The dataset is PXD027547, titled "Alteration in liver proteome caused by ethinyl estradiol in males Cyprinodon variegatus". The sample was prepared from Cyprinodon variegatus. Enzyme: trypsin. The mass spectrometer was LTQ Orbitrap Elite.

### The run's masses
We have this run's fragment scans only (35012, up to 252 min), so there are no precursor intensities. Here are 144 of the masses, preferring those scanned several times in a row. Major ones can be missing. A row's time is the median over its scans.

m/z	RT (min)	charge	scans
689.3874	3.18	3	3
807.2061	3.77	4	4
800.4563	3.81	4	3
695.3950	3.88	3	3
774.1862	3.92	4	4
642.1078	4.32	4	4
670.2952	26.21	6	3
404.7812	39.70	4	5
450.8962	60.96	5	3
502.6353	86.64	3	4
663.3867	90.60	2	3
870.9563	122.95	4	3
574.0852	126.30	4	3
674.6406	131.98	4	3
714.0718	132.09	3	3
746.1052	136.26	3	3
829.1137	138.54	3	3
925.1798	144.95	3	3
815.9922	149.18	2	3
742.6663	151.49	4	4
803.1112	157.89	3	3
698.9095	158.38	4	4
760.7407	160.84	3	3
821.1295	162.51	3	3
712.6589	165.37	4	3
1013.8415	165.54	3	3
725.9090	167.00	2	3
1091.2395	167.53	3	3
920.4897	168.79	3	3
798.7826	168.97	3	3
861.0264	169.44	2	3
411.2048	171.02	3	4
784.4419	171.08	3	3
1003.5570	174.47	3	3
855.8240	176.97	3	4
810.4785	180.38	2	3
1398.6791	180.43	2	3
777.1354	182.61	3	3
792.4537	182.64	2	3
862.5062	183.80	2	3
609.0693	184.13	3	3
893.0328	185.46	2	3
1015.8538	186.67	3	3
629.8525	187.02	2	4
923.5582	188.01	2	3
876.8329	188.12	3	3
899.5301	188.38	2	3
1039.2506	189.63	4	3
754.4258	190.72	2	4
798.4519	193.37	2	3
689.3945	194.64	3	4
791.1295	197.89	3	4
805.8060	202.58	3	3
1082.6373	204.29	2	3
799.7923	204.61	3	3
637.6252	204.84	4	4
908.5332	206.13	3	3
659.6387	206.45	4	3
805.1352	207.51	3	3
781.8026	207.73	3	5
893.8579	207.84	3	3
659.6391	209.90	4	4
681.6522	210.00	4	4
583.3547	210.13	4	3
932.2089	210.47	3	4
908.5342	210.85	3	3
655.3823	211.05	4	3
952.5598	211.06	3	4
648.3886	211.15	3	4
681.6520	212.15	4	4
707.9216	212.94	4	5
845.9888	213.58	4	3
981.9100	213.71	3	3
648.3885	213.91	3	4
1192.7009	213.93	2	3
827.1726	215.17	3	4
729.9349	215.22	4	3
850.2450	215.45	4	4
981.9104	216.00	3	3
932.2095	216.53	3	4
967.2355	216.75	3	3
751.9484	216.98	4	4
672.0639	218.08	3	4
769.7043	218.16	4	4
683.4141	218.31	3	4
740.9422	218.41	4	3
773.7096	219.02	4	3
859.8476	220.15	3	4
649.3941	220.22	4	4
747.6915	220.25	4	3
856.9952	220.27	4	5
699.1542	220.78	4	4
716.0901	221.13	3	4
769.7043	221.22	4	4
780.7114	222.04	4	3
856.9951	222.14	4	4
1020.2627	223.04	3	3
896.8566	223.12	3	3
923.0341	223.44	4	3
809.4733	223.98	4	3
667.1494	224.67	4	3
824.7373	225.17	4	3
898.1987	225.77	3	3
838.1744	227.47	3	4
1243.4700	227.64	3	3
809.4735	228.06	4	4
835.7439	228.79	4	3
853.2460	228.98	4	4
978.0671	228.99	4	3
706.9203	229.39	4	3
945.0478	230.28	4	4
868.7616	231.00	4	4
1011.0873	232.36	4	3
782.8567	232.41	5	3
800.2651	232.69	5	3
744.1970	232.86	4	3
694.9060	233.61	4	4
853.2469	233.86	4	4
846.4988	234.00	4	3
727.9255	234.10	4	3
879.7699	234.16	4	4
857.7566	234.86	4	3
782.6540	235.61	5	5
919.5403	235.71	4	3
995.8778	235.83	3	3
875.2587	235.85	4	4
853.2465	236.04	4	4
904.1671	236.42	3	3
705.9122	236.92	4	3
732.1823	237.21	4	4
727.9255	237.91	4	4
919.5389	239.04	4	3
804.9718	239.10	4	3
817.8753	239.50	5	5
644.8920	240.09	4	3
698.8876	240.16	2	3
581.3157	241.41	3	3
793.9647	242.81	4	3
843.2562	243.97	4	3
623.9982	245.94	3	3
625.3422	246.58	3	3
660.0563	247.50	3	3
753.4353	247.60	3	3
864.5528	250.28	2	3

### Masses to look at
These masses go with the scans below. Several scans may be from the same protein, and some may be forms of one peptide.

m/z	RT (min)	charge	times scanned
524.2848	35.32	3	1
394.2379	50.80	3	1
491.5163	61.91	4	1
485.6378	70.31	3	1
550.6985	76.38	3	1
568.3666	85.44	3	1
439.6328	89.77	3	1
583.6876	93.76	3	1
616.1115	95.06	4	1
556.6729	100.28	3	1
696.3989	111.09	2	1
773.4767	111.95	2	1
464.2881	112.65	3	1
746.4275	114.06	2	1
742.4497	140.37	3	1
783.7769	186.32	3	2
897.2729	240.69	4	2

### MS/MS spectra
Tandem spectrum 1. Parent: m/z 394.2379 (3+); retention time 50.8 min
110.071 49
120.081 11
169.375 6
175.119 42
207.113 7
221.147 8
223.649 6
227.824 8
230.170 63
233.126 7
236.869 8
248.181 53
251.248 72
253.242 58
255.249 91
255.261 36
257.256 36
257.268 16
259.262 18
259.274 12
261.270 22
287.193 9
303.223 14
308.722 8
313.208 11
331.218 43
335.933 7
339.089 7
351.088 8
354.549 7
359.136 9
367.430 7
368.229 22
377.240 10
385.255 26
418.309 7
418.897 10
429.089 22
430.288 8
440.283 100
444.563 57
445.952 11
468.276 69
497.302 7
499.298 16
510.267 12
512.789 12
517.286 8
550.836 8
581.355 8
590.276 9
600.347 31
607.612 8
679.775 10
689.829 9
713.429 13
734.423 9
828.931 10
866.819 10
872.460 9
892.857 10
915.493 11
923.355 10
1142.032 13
Proposed peptide: (+229.16)-THITNPIR (strong, 85%)
Source protein: ferroxidase (A0A3Q2CWC1)
Matched peaks:
imm(H) 110.071
y1 175.119
whole tag 230.170
a1 303.223
b1 331.218
y3-NH3 368.229
y3 385.255
a2 440.283
b2 468.276
y4 499.298
b3 581.355
y5 600.347
y6 713.429

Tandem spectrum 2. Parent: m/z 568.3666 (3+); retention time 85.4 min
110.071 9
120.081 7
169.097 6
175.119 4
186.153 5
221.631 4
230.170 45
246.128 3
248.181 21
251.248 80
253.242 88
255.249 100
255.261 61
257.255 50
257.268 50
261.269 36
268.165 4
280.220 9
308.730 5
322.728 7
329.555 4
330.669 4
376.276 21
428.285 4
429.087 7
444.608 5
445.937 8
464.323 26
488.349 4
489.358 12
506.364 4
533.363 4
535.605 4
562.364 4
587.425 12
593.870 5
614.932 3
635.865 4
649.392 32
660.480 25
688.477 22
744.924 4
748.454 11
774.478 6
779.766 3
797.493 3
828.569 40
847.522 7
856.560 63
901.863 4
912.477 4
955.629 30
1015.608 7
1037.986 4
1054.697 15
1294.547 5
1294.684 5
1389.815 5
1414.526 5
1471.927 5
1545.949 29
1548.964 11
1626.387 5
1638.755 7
Proposed peptide: (+229.16)-K(+229.16)TPAVVC(+57.02)LK(+229.16) (very strong, 99%)
Source protein: Hypoxia up-regulated protein 1 (A0A3Q2FCG5)
Matched peaks:
whole tag 230.170
int(PAV) 268.165
y1 376.276
y2 489.358
precursor-H2O 3+ 562.364
b1 587.425
y3 649.392
a2 660.480
b2 688.477
y4 748.454
a4 828.569
y5 847.522
b4 856.560
b5 955.629
y7 1015.608
b6 1054.697

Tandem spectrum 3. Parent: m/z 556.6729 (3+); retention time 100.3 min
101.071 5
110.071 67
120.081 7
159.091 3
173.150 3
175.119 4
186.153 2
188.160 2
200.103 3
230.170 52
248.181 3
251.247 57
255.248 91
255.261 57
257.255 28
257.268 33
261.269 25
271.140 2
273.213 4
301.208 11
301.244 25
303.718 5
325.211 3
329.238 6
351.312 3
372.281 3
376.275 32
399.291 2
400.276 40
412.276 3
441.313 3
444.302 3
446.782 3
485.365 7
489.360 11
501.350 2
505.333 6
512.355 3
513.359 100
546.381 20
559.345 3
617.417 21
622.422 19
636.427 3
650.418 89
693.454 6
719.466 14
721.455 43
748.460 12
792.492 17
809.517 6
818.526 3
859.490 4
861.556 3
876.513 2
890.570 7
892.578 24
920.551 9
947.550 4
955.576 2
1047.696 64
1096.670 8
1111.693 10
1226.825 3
Proposed peptide: (+229.16)-AVLHAAQMAGLK(+229.16) (very strong, 99%)
Source protein: Hypoxia up-regulated protein 1 (A0A3Q2FCG5)
Matched peaks:
imm(Q) 101.071
imm(H) 110.071
int(AQ) 200.103
whole tag 230.170
int(AAQ) 271.140
a1 273.213
b1 301.208
a2 372.281
y1 376.275
b2 400.276
a3 485.365
y2 489.360
b3 513.359
y3 546.381
y4 617.417
a4 622.422
b4 650.418
b5 721.455
y5 748.460
b6 792.492
y6-NH3 859.490
y6 876.513
b7 920.551
y7 947.550

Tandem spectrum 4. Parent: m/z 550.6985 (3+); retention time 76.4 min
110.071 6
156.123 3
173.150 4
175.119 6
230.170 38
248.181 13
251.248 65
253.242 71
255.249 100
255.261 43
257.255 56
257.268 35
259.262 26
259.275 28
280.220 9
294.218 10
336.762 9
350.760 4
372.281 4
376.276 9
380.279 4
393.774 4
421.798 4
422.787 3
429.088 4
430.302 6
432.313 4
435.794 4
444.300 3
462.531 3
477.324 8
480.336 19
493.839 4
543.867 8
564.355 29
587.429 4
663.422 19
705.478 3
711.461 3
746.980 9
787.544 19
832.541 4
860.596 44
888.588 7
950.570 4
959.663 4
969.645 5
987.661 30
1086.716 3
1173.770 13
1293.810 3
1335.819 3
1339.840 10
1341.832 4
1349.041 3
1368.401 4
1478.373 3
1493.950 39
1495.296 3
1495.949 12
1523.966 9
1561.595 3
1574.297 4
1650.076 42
Proposed peptide: (+229.16)-K(+229.16)ISTVVSTK(+229.16) (very strong, 99%)
Source protein: Signal recognition particle 14 kDa protein (A0A3Q2E4M4)
Matched peaks:
whole tag 230.170
b1 2+ 294.218
b2 2+ 350.760
y1 376.276
b4-H2O 2+ 435.794
y2 477.324
b6 2+ 543.867
y3 564.355
b1 587.429
y4 663.422
b3 787.544
a4 860.596
b4 888.588
y7 950.570
a5 959.663
b5-H2O 969.645
b5 987.661
b7 1173.770
precursor 1650.076

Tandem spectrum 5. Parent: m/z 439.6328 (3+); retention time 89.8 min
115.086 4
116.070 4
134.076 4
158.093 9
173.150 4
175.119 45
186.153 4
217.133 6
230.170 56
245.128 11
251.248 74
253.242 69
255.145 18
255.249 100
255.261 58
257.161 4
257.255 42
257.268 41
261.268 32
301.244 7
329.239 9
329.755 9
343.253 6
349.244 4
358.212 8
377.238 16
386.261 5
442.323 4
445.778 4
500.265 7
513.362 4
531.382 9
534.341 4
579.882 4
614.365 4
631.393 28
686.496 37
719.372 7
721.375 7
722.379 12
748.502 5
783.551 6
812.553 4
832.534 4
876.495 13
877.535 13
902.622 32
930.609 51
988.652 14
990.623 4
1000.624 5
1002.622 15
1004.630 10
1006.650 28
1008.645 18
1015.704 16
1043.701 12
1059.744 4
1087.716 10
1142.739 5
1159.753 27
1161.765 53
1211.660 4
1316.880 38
Proposed peptide: (+229.16)-VK(+229.16)PFLVR (very strong, 99%)
Source protein: Hypoxia up-regulated protein 1 (A0A3Q2FCG5)
Matched peaks:
y1-NH3 158.093
y1 175.119
whole tag 230.170
y2-NH3 257.161
a1 301.244
b1 329.239
y4 534.341
y5-NH3 614.365
y5 631.393
b2 686.496
b3 783.551
y6 988.652
a5 1015.704
b5 1043.701
precursor 1316.880

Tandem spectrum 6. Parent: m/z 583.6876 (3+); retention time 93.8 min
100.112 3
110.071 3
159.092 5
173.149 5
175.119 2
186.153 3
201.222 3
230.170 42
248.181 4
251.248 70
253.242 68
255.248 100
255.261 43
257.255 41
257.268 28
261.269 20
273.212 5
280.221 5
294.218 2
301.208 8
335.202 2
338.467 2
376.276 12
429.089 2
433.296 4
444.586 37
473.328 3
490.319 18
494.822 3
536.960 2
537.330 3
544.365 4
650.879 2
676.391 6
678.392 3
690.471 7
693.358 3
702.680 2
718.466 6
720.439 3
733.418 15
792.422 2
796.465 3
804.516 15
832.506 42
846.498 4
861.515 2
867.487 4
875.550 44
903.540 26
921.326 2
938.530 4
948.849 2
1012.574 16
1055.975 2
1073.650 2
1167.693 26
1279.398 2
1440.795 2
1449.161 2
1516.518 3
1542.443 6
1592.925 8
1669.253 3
Proposed peptide: (+229.16)-K(+229.16)MNAIGWGGK(+229.16) (very strong, 99%)
Source protein: Metaxin 2 (A0A3Q2DSL8)
Matched peaks:
imm(W) 159.092
whole tag 230.170
b1 2+ 294.218
y1 376.276
y2 433.296
y3 490.319
b6 2+ 537.330
y4 676.391
b9-H2O 2+ 678.392
a2 690.471
b2 718.466
y5 733.418
a3 804.516
b3 832.506
y6 846.498
a4 875.550
b4 903.540
b6 1073.650

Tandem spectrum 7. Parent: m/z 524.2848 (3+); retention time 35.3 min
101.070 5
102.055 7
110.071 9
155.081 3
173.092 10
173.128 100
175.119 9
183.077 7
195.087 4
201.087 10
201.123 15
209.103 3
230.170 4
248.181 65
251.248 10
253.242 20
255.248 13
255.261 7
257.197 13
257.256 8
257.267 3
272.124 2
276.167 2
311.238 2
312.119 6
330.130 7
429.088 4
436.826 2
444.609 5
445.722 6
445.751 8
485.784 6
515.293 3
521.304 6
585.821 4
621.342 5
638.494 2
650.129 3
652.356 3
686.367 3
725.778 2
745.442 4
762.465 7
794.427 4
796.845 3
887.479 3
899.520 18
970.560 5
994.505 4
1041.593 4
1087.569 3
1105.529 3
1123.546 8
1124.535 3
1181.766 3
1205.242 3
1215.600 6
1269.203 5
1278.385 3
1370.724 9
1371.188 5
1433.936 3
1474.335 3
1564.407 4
Proposed peptide: no reliable match

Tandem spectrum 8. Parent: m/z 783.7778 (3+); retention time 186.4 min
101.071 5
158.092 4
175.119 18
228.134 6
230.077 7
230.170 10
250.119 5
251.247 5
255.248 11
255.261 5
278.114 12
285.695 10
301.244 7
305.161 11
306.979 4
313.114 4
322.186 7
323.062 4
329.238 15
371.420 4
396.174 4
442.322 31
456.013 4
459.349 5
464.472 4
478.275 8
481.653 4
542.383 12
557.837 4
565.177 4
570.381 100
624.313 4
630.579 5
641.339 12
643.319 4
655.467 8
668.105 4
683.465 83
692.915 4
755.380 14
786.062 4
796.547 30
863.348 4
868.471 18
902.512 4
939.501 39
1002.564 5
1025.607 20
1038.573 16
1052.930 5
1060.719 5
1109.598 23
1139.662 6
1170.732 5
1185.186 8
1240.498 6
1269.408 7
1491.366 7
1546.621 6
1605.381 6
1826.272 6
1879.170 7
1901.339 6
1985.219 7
Proposed peptide: (+229.16)-VLQLINDNTAVALNYGVFR (very strong, 99%)
Source protein: Hypoxia up-regulated protein 1 (A0A3Q2FCG5)
Matched peaks:
imm(Q) 101.071
y1-NH3 158.092
y1 175.119
int(IN) 228.134
int(ND) 230.077
whole tag 230.170
int(NY-CO) 250.119
int(NY) 278.114
a1 301.244
y2-NH3 305.161
y2 322.186
b1 329.238
b2 442.322
y4 478.275
a3 542.383
b3 570.381
y5-NH3 624.313
y5 641.339
a4 655.467
b4 683.465
y6 755.380
b5 796.547
y7 868.471
y8 939.501
b7 1025.607
y9 1038.573
y10 1109.598
b8 1139.662

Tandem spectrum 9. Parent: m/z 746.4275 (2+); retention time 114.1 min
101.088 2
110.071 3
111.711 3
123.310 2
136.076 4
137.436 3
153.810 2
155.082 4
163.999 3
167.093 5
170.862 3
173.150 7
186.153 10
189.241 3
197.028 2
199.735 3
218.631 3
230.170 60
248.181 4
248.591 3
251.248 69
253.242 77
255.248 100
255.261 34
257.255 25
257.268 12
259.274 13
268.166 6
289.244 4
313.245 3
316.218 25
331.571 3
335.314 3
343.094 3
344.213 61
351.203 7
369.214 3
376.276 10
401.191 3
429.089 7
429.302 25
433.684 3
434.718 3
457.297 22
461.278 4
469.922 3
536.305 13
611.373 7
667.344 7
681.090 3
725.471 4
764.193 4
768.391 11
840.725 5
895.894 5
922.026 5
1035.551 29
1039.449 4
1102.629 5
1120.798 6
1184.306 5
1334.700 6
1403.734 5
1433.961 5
Proposed peptide: (+229.16)-NLPGLTMC(+57.02)K(+229.16) (very strong, 99%)
Source protein: ferroxidase (A0A3Q2CWC1)
Matched peaks:
whole tag 230.170
int(LPG) 268.166
a1 316.218
b1 344.213
int(PGLT) 369.214
y1 376.276
a2 429.302
b2 457.297
y2 536.305
b4 611.373
y3 667.344
y4 768.391
y7 1035.551

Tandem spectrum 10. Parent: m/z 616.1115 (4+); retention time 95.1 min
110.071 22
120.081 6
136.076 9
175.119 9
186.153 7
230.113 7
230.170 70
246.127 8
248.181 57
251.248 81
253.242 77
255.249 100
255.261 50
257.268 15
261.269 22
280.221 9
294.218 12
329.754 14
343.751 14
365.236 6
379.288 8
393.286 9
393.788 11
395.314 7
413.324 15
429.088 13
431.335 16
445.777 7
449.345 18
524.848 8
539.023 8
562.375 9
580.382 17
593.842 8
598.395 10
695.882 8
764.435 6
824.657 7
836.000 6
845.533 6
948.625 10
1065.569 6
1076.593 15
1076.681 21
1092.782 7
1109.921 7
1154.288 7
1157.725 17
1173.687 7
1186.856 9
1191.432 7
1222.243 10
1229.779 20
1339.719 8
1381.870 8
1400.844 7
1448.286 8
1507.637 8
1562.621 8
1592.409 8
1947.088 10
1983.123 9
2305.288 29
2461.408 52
Proposed peptide: (+229.16)-K(+229.16)VVYQQFTNDK(+229.16)FTR (weak, 50%)
Source protein: ferroxidase (A0A3Q2CWC1), if the peptide is right
Matched peaks:
imm(F) 120.081
imm(Y) 136.076
y1 175.119
whole tag 230.170
b1 2+ 294.218
b2 2+ 343.751
b3 2+ 393.286
b4 948.625
b5 1076.681
precursor 2461.408

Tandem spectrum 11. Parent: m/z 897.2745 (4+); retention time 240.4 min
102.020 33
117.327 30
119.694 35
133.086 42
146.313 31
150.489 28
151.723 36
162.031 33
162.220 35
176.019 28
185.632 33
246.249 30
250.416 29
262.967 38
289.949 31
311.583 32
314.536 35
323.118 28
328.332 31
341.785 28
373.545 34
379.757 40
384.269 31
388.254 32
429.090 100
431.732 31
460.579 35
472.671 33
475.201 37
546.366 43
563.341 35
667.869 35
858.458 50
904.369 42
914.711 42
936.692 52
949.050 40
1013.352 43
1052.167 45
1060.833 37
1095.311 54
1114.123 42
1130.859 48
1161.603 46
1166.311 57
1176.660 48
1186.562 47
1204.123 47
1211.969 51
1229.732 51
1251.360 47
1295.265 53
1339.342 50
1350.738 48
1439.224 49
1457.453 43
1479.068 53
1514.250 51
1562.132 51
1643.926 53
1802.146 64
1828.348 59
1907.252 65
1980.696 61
Proposed peptide: unidentified

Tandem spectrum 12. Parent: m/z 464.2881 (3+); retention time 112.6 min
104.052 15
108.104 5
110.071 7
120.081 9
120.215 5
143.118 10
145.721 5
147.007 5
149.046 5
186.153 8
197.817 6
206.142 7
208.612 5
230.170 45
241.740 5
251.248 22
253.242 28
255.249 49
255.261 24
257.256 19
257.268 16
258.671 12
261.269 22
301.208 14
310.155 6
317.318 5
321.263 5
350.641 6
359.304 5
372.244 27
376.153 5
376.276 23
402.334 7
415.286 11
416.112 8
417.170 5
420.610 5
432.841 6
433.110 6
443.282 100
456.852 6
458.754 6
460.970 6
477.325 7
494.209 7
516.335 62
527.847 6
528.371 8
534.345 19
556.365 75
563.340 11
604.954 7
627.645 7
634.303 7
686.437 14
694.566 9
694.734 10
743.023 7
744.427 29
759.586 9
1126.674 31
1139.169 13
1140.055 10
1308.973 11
Proposed peptide: (+229.16)-AAALMGIGTK(+229.16) (very strong, 99%)
Source protein: Glutamate decarboxylase like 1 (A0A3Q2D713)
Matched peaks:
imm(M) 104.052
whole tag 230.170
y3-H2O 2+ 258.671
b1 301.208
b2 372.244
y1 376.276
a3 415.286
b3 443.282
y2 477.325
y3-H2O 516.335
a4 528.371
y3 534.345
b4 556.365
y5-H2O 686.437
b6 744.427

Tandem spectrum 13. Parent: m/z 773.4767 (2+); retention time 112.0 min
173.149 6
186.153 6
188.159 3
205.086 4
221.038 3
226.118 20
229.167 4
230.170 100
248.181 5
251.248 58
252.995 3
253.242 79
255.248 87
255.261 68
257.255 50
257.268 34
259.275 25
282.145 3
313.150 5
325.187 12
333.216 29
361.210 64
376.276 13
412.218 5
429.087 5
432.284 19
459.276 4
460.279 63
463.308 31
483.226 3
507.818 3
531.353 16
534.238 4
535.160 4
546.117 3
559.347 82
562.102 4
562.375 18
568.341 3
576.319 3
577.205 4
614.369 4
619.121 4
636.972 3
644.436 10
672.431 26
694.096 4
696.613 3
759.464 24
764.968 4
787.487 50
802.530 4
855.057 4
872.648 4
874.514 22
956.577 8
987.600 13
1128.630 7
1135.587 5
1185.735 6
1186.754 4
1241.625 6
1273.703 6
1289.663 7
Proposed peptide: (+229.16)-MVVISPQVSK(+229.16) (very strong, 99%)
Source protein: Glutamate decarboxylase like 1 (A0A3Q2D713)
Matched peaks:
int(PQ) 226.118
whole tag 230.170
int(SPQ) 313.150
int(PQV) 325.187
a1 333.216
b1 361.210
y1 376.276
int(SPQV) 412.218
a2 432.284
b2 460.279
y2 463.308
a3 531.353
b3 559.347
y3 562.375
a4 644.436
b4 672.431
b5 759.464
precursor-NH3 2+ 764.968
y5 787.487
y6 874.514
y7 987.600
y9 1185.735

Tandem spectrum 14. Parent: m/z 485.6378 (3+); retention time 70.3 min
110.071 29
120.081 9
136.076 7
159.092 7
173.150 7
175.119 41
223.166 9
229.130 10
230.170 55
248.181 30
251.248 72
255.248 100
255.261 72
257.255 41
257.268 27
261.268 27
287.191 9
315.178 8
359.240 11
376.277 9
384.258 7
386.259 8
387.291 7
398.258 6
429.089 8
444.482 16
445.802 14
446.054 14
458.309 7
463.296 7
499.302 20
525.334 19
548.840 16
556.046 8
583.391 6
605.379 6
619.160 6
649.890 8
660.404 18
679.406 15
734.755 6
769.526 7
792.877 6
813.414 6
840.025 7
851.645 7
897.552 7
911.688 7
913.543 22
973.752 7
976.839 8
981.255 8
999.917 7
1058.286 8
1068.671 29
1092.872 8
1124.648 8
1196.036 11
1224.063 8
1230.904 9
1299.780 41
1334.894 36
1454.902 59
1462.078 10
Proposed peptide: (+229.16)-GVRPGVTTVLAR (very strong, 99%)
Source protein: DnaJ homolog subfamily C member 11 (A0A3Q2CDM9)
Matched peaks:
y1 175.119
y2-NH3 229.130
whole tag 230.170
b1 287.191
y3 359.240
b2 386.259
b6 2+ 398.258
y4 458.309
b8 2+ 499.302
b3-NH3 525.334
b9 2+ 548.840
b10 2+ 605.379
y6 660.404
b5-NH3 679.406
y9 913.543
precursor 1454.902

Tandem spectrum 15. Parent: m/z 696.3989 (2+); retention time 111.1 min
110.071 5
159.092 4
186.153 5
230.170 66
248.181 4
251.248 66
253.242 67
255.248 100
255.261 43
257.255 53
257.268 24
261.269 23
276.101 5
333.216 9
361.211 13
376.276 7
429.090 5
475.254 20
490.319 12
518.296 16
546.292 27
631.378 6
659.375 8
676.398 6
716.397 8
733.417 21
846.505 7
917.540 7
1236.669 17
Relative to scan 6, the neutral mass is about 357.26 Da lighter. Shared peaks include scan 6's y1, y3, y4, y5 and y6. Moved by the same mass: that scan's b2 to 361.211 (b1 here), b3 to 475.254 (b2 here), b4 to 546.292 (b3 here), b6 to 716.397 (b5 here).
Proposed peptide: (+229.16)-MNAIGWGGK(+229.16) (very strong, 99%)
Source protein: Metaxin 2 (A0A3Q2DSL8)
Matched peaks:
imm(W) 159.092
whole tag 230.170
a1 333.216
b1 361.211
y1 376.276
b2 475.254
y3 490.319
a3 518.296
b3 546.292
a4 631.378
b4 659.375
y4 676.398
b5 716.397
y5 733.417
y6 846.505
y7 917.540

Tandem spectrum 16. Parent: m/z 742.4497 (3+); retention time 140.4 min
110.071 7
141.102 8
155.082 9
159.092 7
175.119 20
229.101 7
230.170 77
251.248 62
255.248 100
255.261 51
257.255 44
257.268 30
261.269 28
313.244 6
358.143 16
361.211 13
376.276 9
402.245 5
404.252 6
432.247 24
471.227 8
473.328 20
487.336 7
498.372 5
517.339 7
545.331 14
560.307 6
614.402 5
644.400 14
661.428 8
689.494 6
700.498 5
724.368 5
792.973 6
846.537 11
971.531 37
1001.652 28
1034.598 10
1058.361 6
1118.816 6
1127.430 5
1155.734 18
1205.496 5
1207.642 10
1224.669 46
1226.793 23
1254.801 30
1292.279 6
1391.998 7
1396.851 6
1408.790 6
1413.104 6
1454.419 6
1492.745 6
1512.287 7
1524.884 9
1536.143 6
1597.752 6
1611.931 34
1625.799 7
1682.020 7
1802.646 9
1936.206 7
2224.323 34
Proposed peptide: (+229.16)-MAIVK(+229.16)PGVPMEIVLNR (very strong, 99%)
Source protein: Hypoxia up-regulated protein 1 (A0A3Q2FCG5)
Matched peaks:
y1 175.119
whole tag 230.170
int(PME) 358.143
b1 361.211
y3 402.245
a2 404.252
b2 432.247
int(PMEI) 471.227
a3 517.339
b3 545.331
y5 614.402
b4 644.400
y8 971.531
b5 1001.652
b7 1155.734
y11-NH3 1207.642
y11 1224.669
b8 1254.801
b11 1611.931

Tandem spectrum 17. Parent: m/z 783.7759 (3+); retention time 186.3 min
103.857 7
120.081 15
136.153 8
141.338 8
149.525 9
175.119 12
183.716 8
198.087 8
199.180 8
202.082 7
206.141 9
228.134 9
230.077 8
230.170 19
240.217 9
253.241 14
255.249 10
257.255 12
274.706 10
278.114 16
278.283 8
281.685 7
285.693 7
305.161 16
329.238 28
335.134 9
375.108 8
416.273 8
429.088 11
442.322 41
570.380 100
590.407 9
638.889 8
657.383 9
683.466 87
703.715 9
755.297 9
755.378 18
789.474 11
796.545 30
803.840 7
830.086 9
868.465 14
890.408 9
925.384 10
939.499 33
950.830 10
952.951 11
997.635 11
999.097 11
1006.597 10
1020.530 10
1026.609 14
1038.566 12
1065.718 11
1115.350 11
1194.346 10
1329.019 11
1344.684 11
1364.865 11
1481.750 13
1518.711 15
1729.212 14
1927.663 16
The same precursor as scan 8 and at about the same time. The peaks in common include scan 8's b3, b4, b5, y1, y6, y7, y8 and y9.
Proposed peptide: (+229.16)-VLQLINDNTAVALNYGVFR (very strong, 99%)
Source protein: Hypoxia up-regulated protein 1 (A0A3Q2FCG5)
Matched peaks:
imm(F) 120.081
y1 175.119
int(ND-CO) 202.082
int(IN) 228.134
int(ND) 230.077
whole tag 230.170
int(NY) 278.114
y2-NH3 305.161
b1 329.238
int(NYG) 335.134
b2 442.322
b3 570.380
b4 683.466
y6 755.378
b5 796.545
y7 868.465
y8 939.499
y9 1038.566

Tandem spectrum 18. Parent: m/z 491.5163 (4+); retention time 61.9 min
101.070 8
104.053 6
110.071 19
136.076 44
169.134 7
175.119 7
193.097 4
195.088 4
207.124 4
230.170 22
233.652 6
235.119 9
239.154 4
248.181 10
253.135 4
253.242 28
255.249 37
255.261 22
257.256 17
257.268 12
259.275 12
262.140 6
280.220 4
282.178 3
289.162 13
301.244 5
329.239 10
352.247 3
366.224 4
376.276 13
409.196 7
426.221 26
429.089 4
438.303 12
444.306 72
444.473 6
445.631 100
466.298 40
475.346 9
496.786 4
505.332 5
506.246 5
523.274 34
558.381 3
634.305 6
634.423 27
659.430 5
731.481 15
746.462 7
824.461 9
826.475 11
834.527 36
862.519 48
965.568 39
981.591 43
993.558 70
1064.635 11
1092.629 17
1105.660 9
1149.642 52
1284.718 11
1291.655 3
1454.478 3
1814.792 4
Proposed peptide: (+229.16)-K(+229.16)GSMMVGYQPHGGR (very strong, 99%)
Source protein: Glutamate decarboxylase like 1 (A0A3Q2D713)
Matched peaks:
imm(Q) 101.070
imm(M) 104.053
imm(H) 110.071
imm(Y) 136.076
y1 175.119
whole tag 230.170
y5 2+ 262.140
y3 289.162
y4-NH3 409.196
y4 426.221
y5-NH3 506.246
y5 523.274
y6-NH3 634.305
b3 731.481
a4 834.527
b4 862.519
a5 965.568
b5 993.558
a6 1064.635
b6 1092.629
b7 1149.642

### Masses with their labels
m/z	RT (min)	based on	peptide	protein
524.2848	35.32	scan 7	unknown	-
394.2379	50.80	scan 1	(+229.16)-THITNPIR	ferroxidase (A0A3Q2CWC1)
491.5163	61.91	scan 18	(+229.16)-K(+229.16)GSMMVGYQPHGGR	Glutamate decarboxylase like 1 (A0A3Q2D713)
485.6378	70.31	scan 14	(+229.16)-GVRPGVTTVLAR	DnaJ homolog subfamily C member 11 (A0A3Q2CDM9)
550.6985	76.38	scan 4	(+229.16)-K(+229.16)ISTVVSTK(+229.16)	Signal recognition particle 14 kDa protein (A0A3Q2E4M4)
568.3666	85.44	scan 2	(+229.16)-K(+229.16)TPAVVC(+57.02)LK(+229.16)	Hypoxia up-regulated protein 1 (A0A3Q2FCG5)
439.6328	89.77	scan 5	(+229.16)-VK(+229.16)PFLVR	Hypoxia up-regulated protein 1 (A0A3Q2FCG5)
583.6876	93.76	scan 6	(+229.16)-K(+229.16)MNAIGWGGK(+229.16)	Metaxin 2 (A0A3Q2DSL8)
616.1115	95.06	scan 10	(+229.16)-K(+229.16)VVYQQFTNDK(+229.16)FTR (uncertain)	ferroxidase (A0A3Q2CWC1), if the peptide is right
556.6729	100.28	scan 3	(+229.16)-AVLHAAQMAGLK(+229.16)	Hypoxia up-regulated protein 1 (A0A3Q2FCG5)
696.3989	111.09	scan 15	(+229.16)-MNAIGWGGK(+229.16)	Metaxin 2 (A0A3Q2DSL8)
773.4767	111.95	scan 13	(+229.16)-MVVISPQVSK(+229.16)	Glutamate decarboxylase like 1 (A0A3Q2D713)
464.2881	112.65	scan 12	(+229.16)-AAALMGIGTK(+229.16)	Glutamate decarboxylase like 1 (A0A3Q2D713)
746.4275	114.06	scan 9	(+229.16)-NLPGLTMC(+57.02)K(+229.16)	ferroxidase (A0A3Q2CWC1)
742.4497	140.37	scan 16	(+229.16)-MAIVK(+229.16)PGVPMEIVLNR	Hypoxia up-regulated protein 1 (A0A3Q2FCG5)
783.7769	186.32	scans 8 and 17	(+229.16)-VLQLINDNTAVALNYGVFR	Hypoxia up-regulated protein 1 (A0A3Q2FCG5)
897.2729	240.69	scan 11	unknown	-

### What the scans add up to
- Scans 1 and 9: 2 peptides of ferroxidase (A0A3Q2CWC1). These scans cover residues 240-247 and 633-641 of its 1071 residues. Scan 10 may belong here too.
- Scans 2, 3, 5, 8, 16 and 17: 5 peptides of Hypoxia up-regulated protein 1 (A0A3Q2FCG5). These scans cover residues 46-61, 66-74, 185-215 and 409-415 of its 952 residues.
- Scans 6 and 15: 2 peptides of Metaxin 2 (A0A3Q2DSL8). These scans cover residues 108-117 of its 199 residues.
- Scans 12, 13 and 18: 3 peptides of Glutamate decarboxylase like 1 (A0A3Q2D713). These scans cover residues 206-215, 457-470 and 476-485 of its 502 residues.